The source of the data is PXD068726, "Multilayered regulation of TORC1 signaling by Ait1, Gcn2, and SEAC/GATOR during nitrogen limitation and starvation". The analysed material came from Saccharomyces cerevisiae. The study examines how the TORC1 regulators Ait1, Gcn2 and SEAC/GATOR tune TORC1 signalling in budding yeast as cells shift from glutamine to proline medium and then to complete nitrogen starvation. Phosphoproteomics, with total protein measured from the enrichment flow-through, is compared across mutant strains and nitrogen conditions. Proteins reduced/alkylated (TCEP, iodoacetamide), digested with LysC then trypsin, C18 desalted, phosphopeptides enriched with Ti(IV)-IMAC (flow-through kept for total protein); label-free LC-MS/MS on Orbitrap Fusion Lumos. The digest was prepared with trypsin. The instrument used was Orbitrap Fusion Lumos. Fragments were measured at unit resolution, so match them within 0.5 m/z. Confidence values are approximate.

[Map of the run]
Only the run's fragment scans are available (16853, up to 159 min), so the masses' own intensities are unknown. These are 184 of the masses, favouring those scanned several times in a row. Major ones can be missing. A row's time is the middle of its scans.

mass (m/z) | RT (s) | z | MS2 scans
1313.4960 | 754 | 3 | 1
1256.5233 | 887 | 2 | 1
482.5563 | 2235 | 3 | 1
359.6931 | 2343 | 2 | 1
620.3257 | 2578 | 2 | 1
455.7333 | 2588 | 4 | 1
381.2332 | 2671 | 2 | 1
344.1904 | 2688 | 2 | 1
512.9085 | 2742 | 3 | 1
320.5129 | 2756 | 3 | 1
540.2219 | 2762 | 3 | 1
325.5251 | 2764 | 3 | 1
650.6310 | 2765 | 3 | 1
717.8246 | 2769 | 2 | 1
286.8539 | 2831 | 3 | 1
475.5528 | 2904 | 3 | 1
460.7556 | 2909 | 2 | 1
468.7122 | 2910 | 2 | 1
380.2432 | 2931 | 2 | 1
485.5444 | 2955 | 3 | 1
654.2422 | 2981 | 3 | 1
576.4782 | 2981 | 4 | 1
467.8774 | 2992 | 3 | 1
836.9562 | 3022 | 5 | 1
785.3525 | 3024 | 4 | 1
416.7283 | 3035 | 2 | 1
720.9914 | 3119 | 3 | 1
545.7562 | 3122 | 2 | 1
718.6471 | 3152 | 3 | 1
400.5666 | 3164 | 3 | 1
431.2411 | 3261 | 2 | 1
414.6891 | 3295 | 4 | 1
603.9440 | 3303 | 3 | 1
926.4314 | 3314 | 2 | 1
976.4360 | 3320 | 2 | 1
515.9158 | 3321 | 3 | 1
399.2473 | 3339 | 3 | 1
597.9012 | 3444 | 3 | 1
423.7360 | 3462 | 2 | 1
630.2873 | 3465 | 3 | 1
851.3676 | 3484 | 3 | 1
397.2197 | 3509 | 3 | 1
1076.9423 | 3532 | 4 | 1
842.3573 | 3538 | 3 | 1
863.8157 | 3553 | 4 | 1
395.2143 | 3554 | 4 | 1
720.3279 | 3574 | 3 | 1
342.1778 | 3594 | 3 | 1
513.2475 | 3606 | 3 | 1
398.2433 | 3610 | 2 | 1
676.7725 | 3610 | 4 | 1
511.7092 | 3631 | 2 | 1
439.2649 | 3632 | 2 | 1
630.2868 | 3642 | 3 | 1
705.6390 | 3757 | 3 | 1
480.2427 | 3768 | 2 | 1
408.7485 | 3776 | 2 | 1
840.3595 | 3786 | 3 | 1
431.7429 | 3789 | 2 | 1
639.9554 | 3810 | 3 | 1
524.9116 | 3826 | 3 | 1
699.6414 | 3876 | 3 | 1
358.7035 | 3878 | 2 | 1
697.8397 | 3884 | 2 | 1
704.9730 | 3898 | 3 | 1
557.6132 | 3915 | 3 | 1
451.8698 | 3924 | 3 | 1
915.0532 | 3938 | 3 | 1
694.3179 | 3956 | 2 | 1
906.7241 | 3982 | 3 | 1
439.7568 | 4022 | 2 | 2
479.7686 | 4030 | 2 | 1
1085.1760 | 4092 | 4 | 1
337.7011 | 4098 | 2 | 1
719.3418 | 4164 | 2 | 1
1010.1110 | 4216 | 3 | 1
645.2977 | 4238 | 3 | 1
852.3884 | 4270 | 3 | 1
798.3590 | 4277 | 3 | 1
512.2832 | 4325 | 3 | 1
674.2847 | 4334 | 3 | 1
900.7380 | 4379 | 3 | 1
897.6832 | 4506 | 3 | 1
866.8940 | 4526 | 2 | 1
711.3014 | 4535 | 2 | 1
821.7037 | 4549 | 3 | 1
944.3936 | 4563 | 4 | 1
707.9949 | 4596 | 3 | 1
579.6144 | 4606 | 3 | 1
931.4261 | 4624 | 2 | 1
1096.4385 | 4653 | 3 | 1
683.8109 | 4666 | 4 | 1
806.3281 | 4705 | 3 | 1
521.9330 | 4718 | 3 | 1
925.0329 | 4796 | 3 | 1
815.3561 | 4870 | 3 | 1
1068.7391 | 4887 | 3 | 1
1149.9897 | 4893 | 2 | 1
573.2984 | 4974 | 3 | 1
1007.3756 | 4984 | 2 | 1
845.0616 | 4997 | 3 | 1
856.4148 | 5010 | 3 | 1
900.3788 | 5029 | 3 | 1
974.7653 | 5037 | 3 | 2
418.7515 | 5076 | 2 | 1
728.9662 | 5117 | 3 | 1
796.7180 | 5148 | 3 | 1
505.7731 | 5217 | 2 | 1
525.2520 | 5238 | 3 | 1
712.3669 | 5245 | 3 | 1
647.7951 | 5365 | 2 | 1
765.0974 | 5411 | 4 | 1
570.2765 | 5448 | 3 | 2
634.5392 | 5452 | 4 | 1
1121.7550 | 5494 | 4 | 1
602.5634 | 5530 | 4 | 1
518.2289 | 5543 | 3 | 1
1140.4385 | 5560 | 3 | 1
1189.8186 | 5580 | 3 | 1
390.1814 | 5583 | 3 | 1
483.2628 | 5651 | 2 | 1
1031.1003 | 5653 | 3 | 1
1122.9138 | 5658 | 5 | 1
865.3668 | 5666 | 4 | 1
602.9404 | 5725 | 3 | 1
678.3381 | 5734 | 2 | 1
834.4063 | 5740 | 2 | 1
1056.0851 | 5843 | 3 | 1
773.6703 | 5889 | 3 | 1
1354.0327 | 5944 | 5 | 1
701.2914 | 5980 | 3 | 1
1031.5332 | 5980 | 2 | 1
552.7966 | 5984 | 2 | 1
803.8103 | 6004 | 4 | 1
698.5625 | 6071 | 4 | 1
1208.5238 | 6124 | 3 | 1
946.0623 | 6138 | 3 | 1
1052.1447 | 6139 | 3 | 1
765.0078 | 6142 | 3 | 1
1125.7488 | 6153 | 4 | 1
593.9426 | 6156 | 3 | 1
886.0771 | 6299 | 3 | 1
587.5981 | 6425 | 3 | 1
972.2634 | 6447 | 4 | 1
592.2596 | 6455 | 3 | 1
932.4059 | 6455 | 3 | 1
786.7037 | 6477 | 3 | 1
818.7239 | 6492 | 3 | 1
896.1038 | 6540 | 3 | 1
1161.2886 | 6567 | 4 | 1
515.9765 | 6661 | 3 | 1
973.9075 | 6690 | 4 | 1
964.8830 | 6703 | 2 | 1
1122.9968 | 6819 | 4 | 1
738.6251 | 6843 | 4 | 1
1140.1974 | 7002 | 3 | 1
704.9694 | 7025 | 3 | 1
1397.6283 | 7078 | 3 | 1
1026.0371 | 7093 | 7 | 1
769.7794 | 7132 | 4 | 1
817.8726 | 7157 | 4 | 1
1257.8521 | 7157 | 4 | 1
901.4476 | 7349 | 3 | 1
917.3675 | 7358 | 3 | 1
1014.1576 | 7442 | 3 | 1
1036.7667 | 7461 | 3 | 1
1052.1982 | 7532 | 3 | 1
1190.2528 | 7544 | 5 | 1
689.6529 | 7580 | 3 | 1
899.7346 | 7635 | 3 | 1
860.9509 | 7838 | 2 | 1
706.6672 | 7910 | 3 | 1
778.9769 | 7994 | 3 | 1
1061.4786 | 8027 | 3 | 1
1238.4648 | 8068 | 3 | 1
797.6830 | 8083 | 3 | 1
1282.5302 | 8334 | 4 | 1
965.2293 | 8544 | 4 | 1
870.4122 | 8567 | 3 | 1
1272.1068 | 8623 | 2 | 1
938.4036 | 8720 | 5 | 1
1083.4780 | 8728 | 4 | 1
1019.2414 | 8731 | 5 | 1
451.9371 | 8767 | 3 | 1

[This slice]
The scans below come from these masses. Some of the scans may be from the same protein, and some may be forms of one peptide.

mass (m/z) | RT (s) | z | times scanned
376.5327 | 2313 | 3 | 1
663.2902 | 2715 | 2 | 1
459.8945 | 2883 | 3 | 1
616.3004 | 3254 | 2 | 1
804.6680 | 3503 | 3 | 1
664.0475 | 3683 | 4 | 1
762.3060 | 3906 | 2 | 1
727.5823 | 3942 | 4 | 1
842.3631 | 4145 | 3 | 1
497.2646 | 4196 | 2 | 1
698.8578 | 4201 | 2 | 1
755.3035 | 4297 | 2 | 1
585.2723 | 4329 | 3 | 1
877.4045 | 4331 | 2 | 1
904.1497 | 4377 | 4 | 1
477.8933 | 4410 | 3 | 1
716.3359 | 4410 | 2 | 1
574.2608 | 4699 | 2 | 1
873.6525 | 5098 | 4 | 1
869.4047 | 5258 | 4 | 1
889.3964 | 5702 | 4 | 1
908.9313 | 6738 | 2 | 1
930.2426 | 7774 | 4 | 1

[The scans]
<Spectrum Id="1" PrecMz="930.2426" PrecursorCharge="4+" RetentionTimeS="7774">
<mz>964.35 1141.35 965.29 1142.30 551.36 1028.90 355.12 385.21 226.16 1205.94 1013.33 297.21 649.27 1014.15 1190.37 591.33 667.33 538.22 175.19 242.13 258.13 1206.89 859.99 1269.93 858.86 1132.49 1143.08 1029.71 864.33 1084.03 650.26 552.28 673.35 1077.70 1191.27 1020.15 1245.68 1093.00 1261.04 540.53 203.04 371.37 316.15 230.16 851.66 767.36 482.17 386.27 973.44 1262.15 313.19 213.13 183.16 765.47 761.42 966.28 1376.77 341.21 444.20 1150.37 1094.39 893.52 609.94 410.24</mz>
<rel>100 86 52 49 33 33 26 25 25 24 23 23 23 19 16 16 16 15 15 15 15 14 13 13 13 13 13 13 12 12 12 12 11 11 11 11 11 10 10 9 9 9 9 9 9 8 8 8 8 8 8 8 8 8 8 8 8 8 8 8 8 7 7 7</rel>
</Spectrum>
Sequence: MALQTQPAQLQEPQEPLSTLRPVSNPTIPS[Phospho]PLR, almost certain, 98%
From: Lipid droplet organization protein LDO16 (LDO16, P40219) (or a close relative)
Peaks accounted for: y1 at 175.19 | y3 at 385.21 | y5 at 649.27 | y17²⁺ at 964.35 | y18²⁺ at 1013.33 | y19²⁺ at 1077.70 | y21²⁺ at 1190.37 | b2 at 203.04 | b3 at 316.15 | b4 at 444.20 | b6 at 673.35 | y5-H3PO4 at 551.36 | y7-H3PO4 at 765.47 | y19-H3PO4²⁺ at 1028.90 | y21-H3PO4²⁺ or y20²⁺ at 1141.35 | y3+i at 386.27 | y5+i at 650.26

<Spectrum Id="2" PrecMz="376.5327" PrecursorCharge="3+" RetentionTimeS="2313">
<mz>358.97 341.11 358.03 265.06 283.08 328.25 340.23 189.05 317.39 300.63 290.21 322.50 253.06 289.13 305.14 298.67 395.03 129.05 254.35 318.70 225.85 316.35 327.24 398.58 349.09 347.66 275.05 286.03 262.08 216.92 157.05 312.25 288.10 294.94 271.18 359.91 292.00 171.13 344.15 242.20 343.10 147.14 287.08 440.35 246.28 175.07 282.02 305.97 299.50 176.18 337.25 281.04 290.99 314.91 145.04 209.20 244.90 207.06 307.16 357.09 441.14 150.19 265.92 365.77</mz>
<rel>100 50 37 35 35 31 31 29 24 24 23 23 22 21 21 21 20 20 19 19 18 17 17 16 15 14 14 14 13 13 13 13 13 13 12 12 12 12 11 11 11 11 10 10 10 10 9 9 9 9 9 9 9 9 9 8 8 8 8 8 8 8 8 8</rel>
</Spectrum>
Sequence: no peptide assigned

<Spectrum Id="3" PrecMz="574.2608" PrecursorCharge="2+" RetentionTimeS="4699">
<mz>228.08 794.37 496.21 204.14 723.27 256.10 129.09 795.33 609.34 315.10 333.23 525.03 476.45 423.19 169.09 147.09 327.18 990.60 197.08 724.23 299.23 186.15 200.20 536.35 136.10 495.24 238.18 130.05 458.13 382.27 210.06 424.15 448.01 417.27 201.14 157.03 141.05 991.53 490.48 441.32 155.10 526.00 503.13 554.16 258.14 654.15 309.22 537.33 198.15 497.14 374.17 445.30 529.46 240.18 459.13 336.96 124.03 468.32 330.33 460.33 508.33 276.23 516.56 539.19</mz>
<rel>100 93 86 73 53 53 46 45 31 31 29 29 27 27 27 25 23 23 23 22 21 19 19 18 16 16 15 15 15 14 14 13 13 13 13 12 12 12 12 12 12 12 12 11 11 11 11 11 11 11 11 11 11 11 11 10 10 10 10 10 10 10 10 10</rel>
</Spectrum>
Sequence: SS[Phospho]VANIYEGK, about even, 60%; S[Phospho]SVANIYEGK, about even, 40%
From: RNA-binding protein NAB6 (NAB6, Q03735)
Peaks accounted for, assuming the first: y1 at 147.09 | y2 at 204.14 | y3 at 333.23 | y4 at 496.21 | y5 at 609.34 | y6 at 723.27 | y7 at 794.37 | b5 at 539.19 | y1-H2O at 129.09 | y2-H2O at 186.15 | b2-H3PO4 at 157.03 | b3-H3PO4 at 256.10 | b4-H3PO4 at 327.18 | Imm-Y at 136.10 | y4+i at 497.14 | y6+i at 724.23 | y7+i at 795.33

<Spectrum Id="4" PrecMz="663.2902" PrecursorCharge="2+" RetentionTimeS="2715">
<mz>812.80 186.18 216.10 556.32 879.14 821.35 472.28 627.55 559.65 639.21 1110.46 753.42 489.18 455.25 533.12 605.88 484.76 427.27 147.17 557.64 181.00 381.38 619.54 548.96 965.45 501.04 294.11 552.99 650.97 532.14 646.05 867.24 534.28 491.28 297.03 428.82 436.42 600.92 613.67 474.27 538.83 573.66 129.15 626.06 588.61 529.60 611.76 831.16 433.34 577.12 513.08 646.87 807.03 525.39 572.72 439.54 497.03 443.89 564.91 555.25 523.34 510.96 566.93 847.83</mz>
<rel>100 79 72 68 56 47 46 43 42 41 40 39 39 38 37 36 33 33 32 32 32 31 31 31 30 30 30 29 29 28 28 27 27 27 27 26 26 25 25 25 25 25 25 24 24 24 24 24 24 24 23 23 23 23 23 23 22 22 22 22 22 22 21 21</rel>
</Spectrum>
Sequence: SQENNNEESFK, almost certain, 99%
From: Transcription initiation factor TFIID subunit 3 (TAF3, Q12297)
Peaks accounted for: y1 at 147.17 | y2 at 294.11 | y3 at 381.38 | y5 at 639.21 | y6 at 753.42 | y8²⁺ at 491.28 | y9 at 1110.46 | b2 at 216.10 | y1-H2O at 129.15 | b5-H2O at 555.25

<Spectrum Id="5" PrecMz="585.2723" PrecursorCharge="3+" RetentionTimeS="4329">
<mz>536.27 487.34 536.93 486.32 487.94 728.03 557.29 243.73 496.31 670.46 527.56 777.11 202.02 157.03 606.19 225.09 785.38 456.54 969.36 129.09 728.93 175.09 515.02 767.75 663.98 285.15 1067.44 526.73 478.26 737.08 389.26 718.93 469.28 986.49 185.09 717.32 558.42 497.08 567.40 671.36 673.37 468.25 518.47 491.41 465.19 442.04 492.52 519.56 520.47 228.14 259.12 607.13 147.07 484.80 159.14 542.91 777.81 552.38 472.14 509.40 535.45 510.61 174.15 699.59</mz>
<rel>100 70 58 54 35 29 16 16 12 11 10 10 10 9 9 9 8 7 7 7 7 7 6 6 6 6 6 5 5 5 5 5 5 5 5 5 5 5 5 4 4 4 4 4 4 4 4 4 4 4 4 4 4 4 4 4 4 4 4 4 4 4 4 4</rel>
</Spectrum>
Sequence: SNGANRDS[Phospho]SDLAPTLR, about even, 55%; SNGANRDSS[Phospho]DLAPTLR, about even, 45%
From: Cell division control protein 24 (CDC24, P11433)
Peaks accounted for, assuming the first: y1 at 175.09 | y3 at 389.26 | y4 at 486.32 | y4²⁺ at 243.73 | y5 at 557.29 | y6 at 670.46 | y7 at 785.38 | y9²⁺ at 520.47 | y14²⁺ at 777.11 | b2 at 202.02 | b3 at 259.12 | b9 at 969.36 | y4-H2O at 468.25 | y4-NH3 at 469.28 | y12-H3PO4²⁺ at 663.98 | y14-H3PO4²⁺ at 728.03 | b2-NH3 at 185.09 | a2 at 174.15 | y5+i at 558.42 | y6+i at 671.36

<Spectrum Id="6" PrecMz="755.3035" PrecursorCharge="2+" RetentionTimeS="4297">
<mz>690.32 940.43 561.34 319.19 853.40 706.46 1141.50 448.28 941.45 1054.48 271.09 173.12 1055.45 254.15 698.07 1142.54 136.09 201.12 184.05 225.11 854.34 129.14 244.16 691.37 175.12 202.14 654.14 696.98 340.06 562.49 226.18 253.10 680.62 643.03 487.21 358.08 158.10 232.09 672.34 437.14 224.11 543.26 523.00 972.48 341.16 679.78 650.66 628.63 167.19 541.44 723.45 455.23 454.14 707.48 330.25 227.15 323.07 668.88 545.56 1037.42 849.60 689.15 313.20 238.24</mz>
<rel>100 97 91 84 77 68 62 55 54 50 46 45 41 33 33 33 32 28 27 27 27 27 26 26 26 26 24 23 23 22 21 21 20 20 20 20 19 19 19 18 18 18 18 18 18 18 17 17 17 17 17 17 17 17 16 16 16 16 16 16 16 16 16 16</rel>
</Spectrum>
Sequence: SNS[Phospho]SNSYELESGR, about even, 55%; S[Phospho]NSSNSYELESGR, about even, 40%
From: Low-affinity glucose transporter HXT1 (HXT1, P32465)
Peaks accounted for, assuming the first: y1 at 175.12 | y2 at 232.09 | y3 at 319.19 | y4 at 448.28 | y5 at 561.34 | y6 at 690.32 | y7 at 853.40 | y8 at 940.43 | y9 at 1054.48 | y10 at 1141.50 | y1-NH3 at 158.10 | y5-H2O at 543.26 | y6-H2O at 672.34 | y9-NH3 at 1037.42 | b2-H2O at 184.05 | b3-H3PO4 at 271.09 | b4-H3PO4 at 358.08 | parent-H3PO4²⁺ at 706.46 | Imm-Y at 136.09 | y5+i at 562.49 | y6+i at 691.37 | y7+i at 854.34 | y8+i at 941.45 | y9+i at 1055.45 | y10+i at 1142.54

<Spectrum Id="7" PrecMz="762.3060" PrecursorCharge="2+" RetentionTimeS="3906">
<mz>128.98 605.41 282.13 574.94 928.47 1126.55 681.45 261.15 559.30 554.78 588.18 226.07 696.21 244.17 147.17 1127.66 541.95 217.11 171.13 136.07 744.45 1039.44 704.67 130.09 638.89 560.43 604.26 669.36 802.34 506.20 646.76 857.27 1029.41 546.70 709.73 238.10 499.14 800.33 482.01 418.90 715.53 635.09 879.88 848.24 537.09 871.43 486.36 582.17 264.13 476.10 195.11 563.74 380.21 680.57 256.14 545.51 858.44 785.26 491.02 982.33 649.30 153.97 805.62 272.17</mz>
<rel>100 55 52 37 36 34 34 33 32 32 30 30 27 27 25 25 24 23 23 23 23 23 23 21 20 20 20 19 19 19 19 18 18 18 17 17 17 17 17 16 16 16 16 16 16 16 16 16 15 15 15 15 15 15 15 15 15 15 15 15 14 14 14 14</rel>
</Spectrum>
Sequence: DTT[Phospho]PTGSDSSSFNK, almost certain, 98%
From: Protein AIR1 (AIR1, P40507)
Peaks accounted for: y1 at 147.17 | y2 at 261.15 | y6 at 669.36 | y8 at 871.43 | y9 at 928.47 | y11 at 1126.55 | b2 at 217.11 | y2-NH3 at 244.17 | y11-H2O²⁺ at 554.78 | y12-H3PO4²⁺ at 605.41 | b3-H2O at 380.21 | b10 or y10 at 1029.41 | y11+i at 1127.66

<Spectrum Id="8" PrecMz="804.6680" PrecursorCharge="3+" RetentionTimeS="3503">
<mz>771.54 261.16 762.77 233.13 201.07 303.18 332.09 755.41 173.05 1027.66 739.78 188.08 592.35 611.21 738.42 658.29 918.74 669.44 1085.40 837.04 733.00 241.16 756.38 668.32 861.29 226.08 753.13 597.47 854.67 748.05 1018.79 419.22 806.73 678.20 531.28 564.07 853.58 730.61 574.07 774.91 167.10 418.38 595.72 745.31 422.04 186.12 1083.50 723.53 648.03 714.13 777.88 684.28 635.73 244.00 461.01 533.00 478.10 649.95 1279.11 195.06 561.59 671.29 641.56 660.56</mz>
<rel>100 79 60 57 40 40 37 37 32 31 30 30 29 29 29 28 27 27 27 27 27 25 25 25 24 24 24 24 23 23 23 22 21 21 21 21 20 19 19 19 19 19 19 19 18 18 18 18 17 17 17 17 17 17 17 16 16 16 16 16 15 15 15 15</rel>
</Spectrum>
Sequence: MEAEENPS[Phospho]ETETNDSHLDRK, more likely than not, 75%; MEAEENPSET[Phospho]ETNDSHLDRK, less likely, 15%; MEAEENPSETET[Phospho]NDSHLDRK, less likely, 5%
From: Protein DOP1 (DOP1, Q03921)
Peaks accounted for, assuming the first: y2 at 303.18 | y4 at 531.28 | y5 at 668.32 | y6 at 755.41 | y9 at 1085.40 | y11²⁺ at 658.29 | b2 at 261.16 | b3 at 332.09 | b4 at 461.01 | y18-H3PO4²⁺ at 1027.66 | b13-H2O²⁺ at 762.77 | a2 at 233.13

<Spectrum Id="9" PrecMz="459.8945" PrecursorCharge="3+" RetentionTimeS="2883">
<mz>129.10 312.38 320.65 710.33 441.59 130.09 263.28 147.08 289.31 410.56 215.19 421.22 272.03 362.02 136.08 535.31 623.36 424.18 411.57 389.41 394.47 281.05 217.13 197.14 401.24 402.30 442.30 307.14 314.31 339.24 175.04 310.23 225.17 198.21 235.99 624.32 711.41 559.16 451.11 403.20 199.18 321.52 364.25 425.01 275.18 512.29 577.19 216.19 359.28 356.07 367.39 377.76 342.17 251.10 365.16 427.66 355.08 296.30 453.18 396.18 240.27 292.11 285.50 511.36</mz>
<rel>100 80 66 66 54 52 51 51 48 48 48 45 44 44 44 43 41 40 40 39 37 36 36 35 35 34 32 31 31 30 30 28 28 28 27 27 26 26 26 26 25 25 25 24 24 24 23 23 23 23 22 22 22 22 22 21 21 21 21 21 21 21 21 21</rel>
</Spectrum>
Sequence: KKS[Phospho]PFSAQNYK, almost certain, 98%
From: Protein AIR1 (AIR1, P40507)
Peaks accounted for: y1 at 147.08 | y2 at 310.23 | y5 at 623.36 | y5²⁺ at 312.38 | y6 at 710.33 | y2-H2O at 292.11 | y9-H3PO4²⁺ at 512.29 | a3 at 396.18 | y1-H2O or b2²⁺ at 129.10 | y3 or b3 at 424.18 | Imm-Y at 136.08 | y6+i at 711.41

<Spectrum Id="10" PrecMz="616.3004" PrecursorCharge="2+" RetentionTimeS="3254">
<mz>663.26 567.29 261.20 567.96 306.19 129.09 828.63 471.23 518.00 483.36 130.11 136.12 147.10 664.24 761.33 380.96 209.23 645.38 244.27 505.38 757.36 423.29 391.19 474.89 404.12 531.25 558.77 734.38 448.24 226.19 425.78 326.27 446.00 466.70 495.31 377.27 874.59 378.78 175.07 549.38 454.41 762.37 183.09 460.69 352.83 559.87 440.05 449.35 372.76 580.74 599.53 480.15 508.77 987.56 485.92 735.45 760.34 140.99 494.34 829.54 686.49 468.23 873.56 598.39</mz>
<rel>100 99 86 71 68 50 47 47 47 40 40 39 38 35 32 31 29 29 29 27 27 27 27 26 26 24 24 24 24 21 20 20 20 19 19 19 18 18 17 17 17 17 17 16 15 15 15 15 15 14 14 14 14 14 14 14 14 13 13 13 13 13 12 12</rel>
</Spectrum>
Sequence: S[Phospho]VHAATNPINK, almost certain, 99%
From: Multifunctional tryptophan biosynthesis protein (TRP3, P00937)
Peaks accounted for: y1 at 147.10 | y2 at 261.20 | y4 at 471.23 | y6 at 686.49 | y7 at 757.36 | y8 at 828.63 | y9²⁺ at 483.36 | b3 at 404.12 | b7 at 761.33 | y1-H2O at 129.09 | b3-H3PO4 at 306.19 | b4-H3PO4 at 377.27 | b5-H3PO4 at 448.24 | b7-H3PO4 at 663.26 | b8-H3PO4 at 760.34 | b8-H3PO4²⁺ at 380.96 | b10-H3PO4 at 987.56 | b10-H3PO4²⁺ at 494.34 | parent-H3PO4²⁺ at 567.29 | b7-H3PO4+i at 664.24 | b7+i at 762.37 | y8+i at 829.54

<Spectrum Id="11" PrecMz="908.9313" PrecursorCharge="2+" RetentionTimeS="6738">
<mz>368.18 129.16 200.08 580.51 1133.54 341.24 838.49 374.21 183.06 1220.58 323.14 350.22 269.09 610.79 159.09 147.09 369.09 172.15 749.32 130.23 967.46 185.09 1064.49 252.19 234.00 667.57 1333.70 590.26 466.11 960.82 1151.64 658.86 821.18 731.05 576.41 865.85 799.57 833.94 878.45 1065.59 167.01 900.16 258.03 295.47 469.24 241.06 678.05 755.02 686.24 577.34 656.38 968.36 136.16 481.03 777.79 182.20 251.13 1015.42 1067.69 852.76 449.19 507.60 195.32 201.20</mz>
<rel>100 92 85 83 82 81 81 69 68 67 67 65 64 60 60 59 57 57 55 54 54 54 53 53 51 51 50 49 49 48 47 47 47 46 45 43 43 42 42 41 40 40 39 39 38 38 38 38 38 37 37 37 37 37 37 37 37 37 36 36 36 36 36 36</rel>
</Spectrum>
Sequence: QAS[Phospho]VISPSETFSENIK, more likely than not, 75%; QASVIS[Phospho]PSETFSENIK, less likely, 20%
From: Probable phospholipid-transporting ATPase DNF3 (DNF3, Q12674)
Peaks accounted for, assuming the first: y1 at 147.09 | y3 at 374.21 | y5 at 590.26 | y7 at 838.49 | y8 at 967.46 | y10 at 1151.64 | y10²⁺ at 576.41 | b2 at 200.08 | b4 at 466.11 | b2-NH3 at 183.06 | b3-H3PO4 at 269.09 | b4-H3PO4 at 368.18 | a2 at 172.15 | parent-H2O²⁺ at 900.16 | y8+i at 968.36

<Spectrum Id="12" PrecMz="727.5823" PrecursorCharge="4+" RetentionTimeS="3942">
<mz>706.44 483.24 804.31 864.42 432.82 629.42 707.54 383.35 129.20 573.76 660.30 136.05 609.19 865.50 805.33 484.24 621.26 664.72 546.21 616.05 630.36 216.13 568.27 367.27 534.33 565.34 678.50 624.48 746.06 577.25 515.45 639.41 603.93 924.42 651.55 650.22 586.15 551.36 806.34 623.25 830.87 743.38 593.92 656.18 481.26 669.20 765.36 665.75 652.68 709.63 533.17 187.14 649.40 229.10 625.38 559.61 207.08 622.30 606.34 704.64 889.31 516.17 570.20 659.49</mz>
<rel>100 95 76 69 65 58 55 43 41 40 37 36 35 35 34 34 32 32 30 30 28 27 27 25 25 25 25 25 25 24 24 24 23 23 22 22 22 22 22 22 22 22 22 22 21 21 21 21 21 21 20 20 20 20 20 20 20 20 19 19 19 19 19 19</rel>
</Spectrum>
Sequence: TS[Phospho]THRLSVPSVTAGNNNDSNNNGNNNK via the M+1 peak, less likely, 25%; TSTHRLS[Phospho]VPSVTAGNNNDSNNNGNNNK via the M+1 peak, less likely, 25%; T[Phospho]STHRLSVPSVTAGNNNDSNNNGNNNK via the M+1 peak, less likely, 25%; TST[Phospho]HRLSVPSVTAGNNNDSNNNGNNNK via the M+1 peak, less likely, 15%
From: RNA-binding protein NAB6 (NAB6, Q03735)
Peaks accounted for, assuming the first: y5 at 546.21 | y6 at 660.30 | y18²⁺ at 924.42 | b11²⁺ at 623.25 | b13²⁺ at 709.63 | y1-H2O at 129.20 | b5-H3PO4 at 565.34 | b6-H3PO4 at 678.50 | b7-H3PO4 at 765.36 | b8-H3PO4 at 864.42 | b9-H3PO4²⁺ at 481.26 | b15-H3PO4²⁺ at 746.06 | b10²⁺ or b17-H3PO4³⁺ at 573.76 | b8-H3PO4+i at 865.50

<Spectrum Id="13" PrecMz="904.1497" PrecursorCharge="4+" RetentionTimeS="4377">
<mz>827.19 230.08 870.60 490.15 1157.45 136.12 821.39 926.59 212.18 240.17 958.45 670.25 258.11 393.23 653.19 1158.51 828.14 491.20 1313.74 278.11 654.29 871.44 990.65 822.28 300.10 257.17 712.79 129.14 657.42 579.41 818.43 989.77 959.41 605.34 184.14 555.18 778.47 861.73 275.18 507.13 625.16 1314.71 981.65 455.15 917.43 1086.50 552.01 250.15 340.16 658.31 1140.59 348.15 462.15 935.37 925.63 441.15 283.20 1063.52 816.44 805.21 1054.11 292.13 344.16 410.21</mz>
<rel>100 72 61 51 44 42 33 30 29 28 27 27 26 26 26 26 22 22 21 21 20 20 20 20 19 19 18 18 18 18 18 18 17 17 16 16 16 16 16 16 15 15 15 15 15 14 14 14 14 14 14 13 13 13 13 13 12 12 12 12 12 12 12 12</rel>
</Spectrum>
Sequence: no confident match

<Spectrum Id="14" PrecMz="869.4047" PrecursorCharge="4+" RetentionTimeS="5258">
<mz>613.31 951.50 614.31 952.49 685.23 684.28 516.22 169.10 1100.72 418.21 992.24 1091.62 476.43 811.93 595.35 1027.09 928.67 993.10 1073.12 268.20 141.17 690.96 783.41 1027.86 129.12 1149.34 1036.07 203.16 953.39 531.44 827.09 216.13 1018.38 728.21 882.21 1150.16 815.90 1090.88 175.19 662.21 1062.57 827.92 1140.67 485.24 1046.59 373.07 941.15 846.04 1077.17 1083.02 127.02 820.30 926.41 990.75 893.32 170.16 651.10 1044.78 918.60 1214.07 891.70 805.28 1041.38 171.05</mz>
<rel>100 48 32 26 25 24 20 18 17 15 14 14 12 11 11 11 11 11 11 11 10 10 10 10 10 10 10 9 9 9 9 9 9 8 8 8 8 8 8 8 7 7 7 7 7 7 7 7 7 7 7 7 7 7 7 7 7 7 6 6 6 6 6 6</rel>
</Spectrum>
Sequence: AMNTPEGKNES[Phospho]FHDNLSESQVQPAVAPPNTGK, more likely than not, 75%; AMNTPEGKNESFHDNLS[Phospho]ESQVQPAVAPPNTGK, less likely, 15%; AMNTPEGKNESFHDNLSES[Phospho]QVQPAVAPPNTGK, less likely, 5%
From: Low-affinity glucose transporter HXT1 (HXT1, P32465)
Peaks accounted for, assuming the first: y5 at 516.22 | y6 at 613.31 | y8 at 783.41 | y10 at 951.50 | y10²⁺ at 476.43 | y16²⁺ at 805.28 | b2 at 203.16 | b4 at 418.21 | b18²⁺ at 1041.38 | y1-H2O at 129.12 | y6-H2O at 595.35 | y11-NH3 at 1062.57 | b9-NH3 at 926.41 | a2 at 175.19 | y7 or b7-NH3 at 684.28 | b19-H3PO4²⁺ or y20-H2O²⁺ at 1036.07 | y30³⁺ or b30³⁺ at 1091.62 | b20²⁺ or b21-H3PO4²⁺ at 1149.34 | y6+i at 614.31 | y10+i at 952.49

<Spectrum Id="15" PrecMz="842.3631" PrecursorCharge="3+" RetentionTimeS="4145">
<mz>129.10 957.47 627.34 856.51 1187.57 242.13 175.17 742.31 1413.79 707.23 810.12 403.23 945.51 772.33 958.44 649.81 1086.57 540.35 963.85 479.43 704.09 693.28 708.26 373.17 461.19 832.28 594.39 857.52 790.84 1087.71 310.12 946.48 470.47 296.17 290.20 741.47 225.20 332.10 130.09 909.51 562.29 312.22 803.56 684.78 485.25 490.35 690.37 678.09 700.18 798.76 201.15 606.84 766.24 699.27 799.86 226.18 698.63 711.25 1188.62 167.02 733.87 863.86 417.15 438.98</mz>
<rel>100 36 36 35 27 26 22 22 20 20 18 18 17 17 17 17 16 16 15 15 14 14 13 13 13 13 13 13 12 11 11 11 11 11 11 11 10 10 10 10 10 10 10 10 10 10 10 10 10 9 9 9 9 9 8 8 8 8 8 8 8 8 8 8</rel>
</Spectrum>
Sequence: IKMEAEENPS[Phospho]ETETNDSHLDR, highly likely, 90%; IKMEAEENPSET[Phospho]ETNDSHLDR, less likely, 5%
From: Protein DOP1 (DOP1, Q03921)
Peaks accounted for, assuming the first: y1 at 175.17 | y2 at 290.20 | y3 at 403.23 | y4 at 540.35 | y5 at 627.34 | y7 at 856.51 | y8 at 957.47 | y8²⁺ at 479.43 | y9 at 1086.57 | y10 at 1187.57 | y10²⁺ at 594.39 | y13²⁺ at 790.84 | b2 at 242.13 | b3 at 373.17 | b8 at 945.51 | y11-H2O²⁺ at 649.81 | y15-H3PO4²⁺ at 863.86 | b2-NH3 at 225.20 | b4-NH3 at 485.25 | y6 or y12²⁺ at 742.31 | parent-H3PO4³⁺ at 810.12 | y7+i at 857.52 | b8+i at 946.48 | y8+i at 958.44 | y9+i at 1087.71 | y10+i at 1188.62

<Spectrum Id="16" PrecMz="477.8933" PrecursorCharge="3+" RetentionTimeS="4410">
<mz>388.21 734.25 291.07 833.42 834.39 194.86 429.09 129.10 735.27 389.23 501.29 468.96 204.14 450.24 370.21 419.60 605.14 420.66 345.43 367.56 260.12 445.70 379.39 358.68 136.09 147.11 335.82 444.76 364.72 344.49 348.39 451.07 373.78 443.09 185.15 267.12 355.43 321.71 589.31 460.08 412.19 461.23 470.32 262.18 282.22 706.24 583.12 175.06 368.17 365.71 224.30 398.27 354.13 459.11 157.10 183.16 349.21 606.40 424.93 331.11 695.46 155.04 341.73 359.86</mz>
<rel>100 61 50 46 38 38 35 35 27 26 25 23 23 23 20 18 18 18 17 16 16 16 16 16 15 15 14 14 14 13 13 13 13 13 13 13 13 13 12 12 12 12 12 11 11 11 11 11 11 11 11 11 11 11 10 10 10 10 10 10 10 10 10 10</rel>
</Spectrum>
Sequence: SS[Phospho]ERYEVLPSGK, about even, 55%; S[Phospho]SERYEVLPSGK, about even, 45%
From: Probable phospholipid-transporting ATPase DNF3 (DNF3, Q12674)
Peaks accounted for, assuming the first: y1 at 147.11 | y2 at 204.14 | y3 at 291.07 | y4 at 388.21 | y4²⁺ at 194.86 | y5 at 501.29 | y10²⁺ at 589.31 | y1-H2O at 129.10 | y4-H2O at 370.21 | b2-H3PO4 at 157.10 | b6-H3PO4 at 734.25 | b7-H3PO4 at 833.42 | Imm-Y at 136.09 | y4+i at 389.23 | b6-H3PO4+i at 735.27

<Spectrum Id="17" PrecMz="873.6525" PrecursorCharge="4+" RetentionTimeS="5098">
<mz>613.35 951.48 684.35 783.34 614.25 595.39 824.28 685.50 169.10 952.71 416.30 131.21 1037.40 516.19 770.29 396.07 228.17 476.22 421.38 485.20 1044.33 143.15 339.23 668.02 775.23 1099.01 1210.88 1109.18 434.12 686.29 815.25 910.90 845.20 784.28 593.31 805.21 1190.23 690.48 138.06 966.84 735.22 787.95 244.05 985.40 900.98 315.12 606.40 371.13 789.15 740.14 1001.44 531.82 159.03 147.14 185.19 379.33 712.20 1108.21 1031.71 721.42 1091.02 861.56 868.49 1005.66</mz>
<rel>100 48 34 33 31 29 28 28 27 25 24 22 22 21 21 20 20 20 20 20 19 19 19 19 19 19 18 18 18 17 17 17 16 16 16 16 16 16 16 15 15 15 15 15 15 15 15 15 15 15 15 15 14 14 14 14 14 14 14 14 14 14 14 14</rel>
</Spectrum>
Sequence: AM[Oxidation]NTPEGKNES[Phospho]FHDNLSESQVQPAVAPPNTGK via the M+1 peak, less likely, 30%; AM[Oxidation]NTPEGKNESFHDNLS[Phospho]ESQVQPAVAPPNTGK via the M+1 peak, less likely, 20%; AM[Oxidation]NT[Phospho]PEGKNESFHDNLSESQVQPAVAPPNTGK via the M+1 peak, less likely, 20%; AM[Oxidation]NTPEGKNESFHDNLSES[Phospho]QVQPAVAPPNTGK via the M+1 peak, less likely, 20%
From: Low-affinity glucose transporter HXT1 (HXT1, P32465)
Peaks accounted for, assuming the first: y1 at 147.14 | y5 at 516.19 | y6 at 613.35 | y7 at 684.35 | y8 at 783.34 | y10 at 951.48 | y10²⁺ at 476.22 | b4 at 434.12 | b13²⁺ at 770.29 | b3-H2O at 315.12 | b13-H3PO4²⁺ at 721.42 | y6+i at 614.25 | y8+i at 784.28

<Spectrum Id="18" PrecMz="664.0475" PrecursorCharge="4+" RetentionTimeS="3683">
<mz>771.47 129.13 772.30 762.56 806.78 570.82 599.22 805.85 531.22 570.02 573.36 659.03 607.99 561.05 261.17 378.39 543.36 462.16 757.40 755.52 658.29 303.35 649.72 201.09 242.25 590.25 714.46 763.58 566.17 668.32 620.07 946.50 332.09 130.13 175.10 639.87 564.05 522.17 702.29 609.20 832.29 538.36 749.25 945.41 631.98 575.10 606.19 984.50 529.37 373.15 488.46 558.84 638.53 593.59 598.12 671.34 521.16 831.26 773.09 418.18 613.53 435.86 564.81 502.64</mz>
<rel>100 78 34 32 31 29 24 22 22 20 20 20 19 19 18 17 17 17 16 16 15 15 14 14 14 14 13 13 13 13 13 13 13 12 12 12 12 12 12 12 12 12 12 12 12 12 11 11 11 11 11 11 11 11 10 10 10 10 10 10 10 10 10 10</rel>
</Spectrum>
Compared with scan 15, this peptide measures about 128.09 Da heavier. Shared peaks include that scan's b2, b3 and b8. Moved by the same mass: scan 15's y1 to 303.35 (y2 here), y2 to 418.18 (y3 here), y3 to 531.22 (y4 here), y4 to 668.32 (y5 here), y5 to 755.52 (y6 here).
Sequence: IKMEAEENPS[Phospho]ETETNDSHLDRK, more likely than not, 80%; IKMEAEENPSET[Phospho]ETNDSHLDRK, less likely, 15%
From: Protein DOP1 (DOP1, Q03921)
Peaks accounted for, assuming the first: y2 at 303.35 | y3 at 418.18 | y4 at 531.22 | y5 at 668.32 | y6 at 755.52 | y6²⁺ at 378.39 | y8 at 984.50 | y11²⁺ at 658.29 | y13²⁺ at 806.78 | b2 at 242.25 | b3 at 373.15 | b5 at 573.36 | b6 at 702.29 | b8 at 945.41 | y1-H2O at 129.13 | b12-H3PO4²⁺ at 671.34 | parent-H3PO4⁴⁺ at 639.87

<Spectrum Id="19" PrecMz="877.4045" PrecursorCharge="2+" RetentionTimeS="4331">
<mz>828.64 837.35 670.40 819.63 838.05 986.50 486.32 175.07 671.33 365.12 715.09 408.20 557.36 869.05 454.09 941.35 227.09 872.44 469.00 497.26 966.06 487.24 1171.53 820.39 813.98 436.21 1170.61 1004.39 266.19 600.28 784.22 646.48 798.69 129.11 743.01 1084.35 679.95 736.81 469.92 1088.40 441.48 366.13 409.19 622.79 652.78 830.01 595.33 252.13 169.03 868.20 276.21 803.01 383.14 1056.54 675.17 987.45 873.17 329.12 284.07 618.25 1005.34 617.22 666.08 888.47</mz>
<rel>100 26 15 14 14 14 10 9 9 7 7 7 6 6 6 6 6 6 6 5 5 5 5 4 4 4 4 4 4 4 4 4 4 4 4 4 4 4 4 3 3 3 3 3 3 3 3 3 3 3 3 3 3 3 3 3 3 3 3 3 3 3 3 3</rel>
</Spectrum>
Sequence: SNGANRDS[Phospho]SDLAPTLR, highly likely, 90%; SNGANRDSS[Phospho]DLAPTLR, less likely, 5%
From: Cell division control protein 24 (CDC24, P11433)
Peaks accounted for, assuming the first: y1 at 175.07 | y4 at 486.32 | y5 at 557.36 | y6 at 670.40 | y8 at 872.44 | b6 at 600.28 | b10 at 1084.35 | y10-H3PO4 at 1056.54 | b8-H3PO4 at 784.22 | b10-H3PO4 at 986.50 | b12-H3PO4 at 1170.61 | parent-H3PO4²⁺ at 828.64 | b10-H3PO4+i at 987.45

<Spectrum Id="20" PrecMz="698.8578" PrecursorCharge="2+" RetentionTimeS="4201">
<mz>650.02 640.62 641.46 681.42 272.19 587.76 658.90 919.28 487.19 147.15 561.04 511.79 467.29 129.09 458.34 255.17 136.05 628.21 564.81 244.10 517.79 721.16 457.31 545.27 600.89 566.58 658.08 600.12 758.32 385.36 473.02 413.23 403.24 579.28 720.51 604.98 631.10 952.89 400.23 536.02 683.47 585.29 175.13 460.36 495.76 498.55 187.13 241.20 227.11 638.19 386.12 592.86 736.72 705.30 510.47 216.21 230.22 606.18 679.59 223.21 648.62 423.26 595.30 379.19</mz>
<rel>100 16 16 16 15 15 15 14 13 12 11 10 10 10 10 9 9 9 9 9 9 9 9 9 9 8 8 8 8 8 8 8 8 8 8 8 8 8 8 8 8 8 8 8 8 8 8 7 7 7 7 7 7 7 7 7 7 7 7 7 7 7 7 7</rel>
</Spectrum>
Sequence: TSLRNS[Phospho]LSSVPR, about even, 40%; TS[Phospho]LRNSLSSVPR, less likely, 25%; TSLRNSLSS[Phospho]VPR, less likely, 15%; T[Phospho]SLRNSLSSVPR, less likely, 10%
From: Probable phospholipid-transporting ATPase DNF3 (DNF3, Q12674)
Peaks accounted for, assuming the first: y1 at 175.13 | y2 at 272.19 | y5 at 545.27 | y7²⁺ at 413.23 | y10²⁺ at 604.98 | y2-NH3 at 255.17 | y4 or b4 at 458.34 | parent-H3PO4²⁺ at 650.02

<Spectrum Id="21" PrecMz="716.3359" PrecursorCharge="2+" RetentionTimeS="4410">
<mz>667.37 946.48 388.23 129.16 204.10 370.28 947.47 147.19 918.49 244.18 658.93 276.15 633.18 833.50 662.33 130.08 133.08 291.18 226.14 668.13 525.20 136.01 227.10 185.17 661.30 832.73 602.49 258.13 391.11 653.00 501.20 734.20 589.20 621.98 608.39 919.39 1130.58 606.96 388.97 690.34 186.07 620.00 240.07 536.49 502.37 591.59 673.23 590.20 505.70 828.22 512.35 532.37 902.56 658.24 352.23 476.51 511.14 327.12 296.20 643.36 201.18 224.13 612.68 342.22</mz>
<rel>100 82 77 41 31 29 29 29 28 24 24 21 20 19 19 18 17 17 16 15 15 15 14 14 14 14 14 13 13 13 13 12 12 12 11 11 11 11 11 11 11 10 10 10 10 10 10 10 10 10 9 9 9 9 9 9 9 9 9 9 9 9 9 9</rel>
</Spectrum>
Sequence: S[Phospho]SERYEVLPSGK, more likely than not, 65%; SS[Phospho]ERYEVLPSGK, less likely, 35%
From: Probable phospholipid-transporting ATPase DNF3 (DNF3, Q12674)
Peaks accounted for, assuming the first: y1 at 147.19 | y2 at 204.10 | y3 at 291.18 | y4 at 388.23 | y5 at 501.20 | y1-H2O at 129.16 | y4-H2O at 370.28 | b6-H3PO4 at 734.20 | b7-H3PO4 at 833.50 | b8-H3PO4 at 946.48 | b10-H3PO4 at 1130.58 | parent-H3PO4²⁺ at 667.37 | Imm-Y at 136.01 | b8-H3PO4+i at 947.47

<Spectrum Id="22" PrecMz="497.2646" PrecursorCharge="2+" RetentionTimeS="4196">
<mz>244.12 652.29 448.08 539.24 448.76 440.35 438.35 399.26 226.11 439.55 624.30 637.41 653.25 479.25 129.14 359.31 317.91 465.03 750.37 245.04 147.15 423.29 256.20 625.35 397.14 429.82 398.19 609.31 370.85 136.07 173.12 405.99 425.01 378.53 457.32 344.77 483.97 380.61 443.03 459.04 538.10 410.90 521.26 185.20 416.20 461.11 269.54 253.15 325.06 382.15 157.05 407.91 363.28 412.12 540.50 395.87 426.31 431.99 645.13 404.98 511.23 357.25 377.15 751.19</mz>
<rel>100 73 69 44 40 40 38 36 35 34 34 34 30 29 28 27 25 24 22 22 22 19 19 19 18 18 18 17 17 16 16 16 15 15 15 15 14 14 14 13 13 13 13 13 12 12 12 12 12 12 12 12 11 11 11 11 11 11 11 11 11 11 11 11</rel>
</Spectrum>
Sequence: RVS[Phospho]DVLPK, almost certain, 99%
From: Cell division control protein 24 (CDC24, P11433)
Peaks accounted for: y1 at 147.15 | y2 at 244.12 | y3 at 357.25 | b2 at 256.20 | b3 at 423.29 | b5 at 637.41 | b6 at 750.37 | y2-H2O at 226.11 | b4-H3PO4 at 440.35 | b5-H3PO4 at 539.24 | a1 or y1-H2O at 129.14 | parent-H3PO4²⁺ at 448.08 | b6+i at 751.19

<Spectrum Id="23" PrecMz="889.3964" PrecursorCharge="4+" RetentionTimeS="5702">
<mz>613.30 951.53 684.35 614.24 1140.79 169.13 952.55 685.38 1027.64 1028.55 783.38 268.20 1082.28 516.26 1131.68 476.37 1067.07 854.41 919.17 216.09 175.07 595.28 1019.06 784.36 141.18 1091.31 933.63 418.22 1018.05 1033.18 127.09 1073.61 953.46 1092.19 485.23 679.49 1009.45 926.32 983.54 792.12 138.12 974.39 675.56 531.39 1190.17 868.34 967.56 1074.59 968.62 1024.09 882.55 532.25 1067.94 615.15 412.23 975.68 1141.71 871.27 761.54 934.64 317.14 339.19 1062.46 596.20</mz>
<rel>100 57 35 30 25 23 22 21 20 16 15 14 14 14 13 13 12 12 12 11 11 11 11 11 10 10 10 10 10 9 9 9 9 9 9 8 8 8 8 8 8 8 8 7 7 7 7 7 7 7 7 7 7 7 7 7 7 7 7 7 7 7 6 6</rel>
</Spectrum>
Sequence: AMNTPEGKNES[Phospho]FHDNLS[Phospho]ESQVQPAVAPPNTGK, less likely, 30%; AMNTPEGKNES[Phospho]FHDNLSES[Phospho]QVQPAVAPPNTGK, less likely, 30%; AMNTPEGKNESFHDNLS[Phospho]ES[Phospho]QVQPAVAPPNTGK, less likely, 20%
From: Low-affinity glucose transporter HXT1 (HXT1, P32465), if the peptide is right
Peaks accounted for, assuming the first: y5 at 516.26 | y6 at 613.30 | y7 at 684.35 | y8 at 783.38 | y9 at 854.41 | y10 at 951.53 | y10²⁺ at 476.37 | b3 at 317.14 | b4 at 418.22 | b16²⁺ at 933.63 | y6-H2O at 595.28 | y11-NH3 at 1062.46 | y19-H3PO4²⁺ at 967.56 | b9-NH3 at 926.32 | a2 at 175.07 | y6+i at 614.24 | y7+i at 685.38 | y10+i at 952.55

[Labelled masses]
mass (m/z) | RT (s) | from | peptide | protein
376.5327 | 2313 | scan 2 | no label | -
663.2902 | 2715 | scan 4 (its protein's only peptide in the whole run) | SQENNNEESFK | TAF3 (rests on one peptide)
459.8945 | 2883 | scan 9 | KKS[Phospho]PFSAQNYK | AIR1
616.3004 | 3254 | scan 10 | S[Phospho]VHAATNPINK | TRP3
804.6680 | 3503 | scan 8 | MEAEENPS[Phospho]ETETNDSHLDRK (site uncertain) | DOP1
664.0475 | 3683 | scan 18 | IKMEAEENPS[Phospho]ETETNDSHLDRK (site uncertain) | DOP1
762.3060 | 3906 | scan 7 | DTT[Phospho]PTGSDSSSFNK | AIR1
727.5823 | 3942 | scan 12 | TS[Phospho]THRLSVPSVTAGNNNDSNNNGNNNK via the M+1 peak (site uncertain) | NAB6
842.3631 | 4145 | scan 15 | IKMEAEENPS[Phospho]ETETNDSHLDR (site uncertain) | DOP1
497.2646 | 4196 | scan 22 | RVS[Phospho]DVLPK | CDC24
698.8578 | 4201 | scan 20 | TSLRNS[Phospho]LSSVPR (site uncertain) | DNF3
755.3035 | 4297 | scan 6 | SNS[Phospho]SNSYELESGR (site uncertain) | HXT1
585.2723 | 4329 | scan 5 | SNGANRDS[Phospho]SDLAPTLR (site uncertain) | CDC24
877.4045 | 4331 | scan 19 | SNGANRDS[Phospho]SDLAPTLR (site uncertain) | CDC24
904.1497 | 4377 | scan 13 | no label | -
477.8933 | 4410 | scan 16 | SS[Phospho]ERYEVLPSGK (site uncertain) | DNF3
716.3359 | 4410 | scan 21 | S[Phospho]SERYEVLPSGK (site uncertain) | DNF3
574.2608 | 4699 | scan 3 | SS[Phospho]VANIYEGK (site uncertain) | NAB6
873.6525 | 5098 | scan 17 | AM[Oxidation]NTPEGKNES[Phospho]FHDNLSESQVQPAVAPPNTGK via the M+1 peak (site uncertain) | HXT1
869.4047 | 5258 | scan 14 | AMNTPEGKNES[Phospho]FHDNLSESQVQPAVAPPNTGK (site uncertain) | HXT1
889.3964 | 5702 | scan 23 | AMNTPEGKNES[Phospho]FHDNLS[Phospho]ESQVQPAVAPPNTGK (only a guess) | HXT1, if the peptide is right
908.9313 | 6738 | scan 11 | QAS[Phospho]VISPSETFSENIK (site uncertain) | DNF3
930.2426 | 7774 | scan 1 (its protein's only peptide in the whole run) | MALQTQPAQLQEPQEPLSTLRPVSNPTIPS[Phospho]PLR | LDO16 (or a close relative) (rests on one peptide)

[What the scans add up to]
- Scans 3 and 12: 2 peptides of RNA-binding protein NAB6 (NAB6, Q03735). These scans cover residues 448-484 of its 1134 residues.
- Scans 5, 19 and 22: 2 peptides of Cell division control protein 24 (CDC24, P11433). These scans cover residues 93-108 and 727-734 of its 854 residues.
- Scans 6, 14 and 17: 2 peptides of Low-affinity glucose transporter HXT1 (HXT1, P32465). These scans cover residues 13-25 and 28-59 of its 570 residues. Scan 23 may belong here too.
- Scans 7 and 9: 2 peptides of Protein AIR1 (AIR1, P40507). These scans cover residues 19-32 and 291-301 of its 360 residues.
- Scans 8, 15 and 18: 3 peptides of Protein DOP1 (DOP1, Q03921). These scans cover residues 235-256 of its 1698 residues.
- Scans 11, 16, 20 and 21: 3 peptides of Probable phospholipid-transporting ATPase DNF3 (DNF3, Q12674). These scans cover residues 692-707, 895-906 and 1593-1604 of its 1656 residues.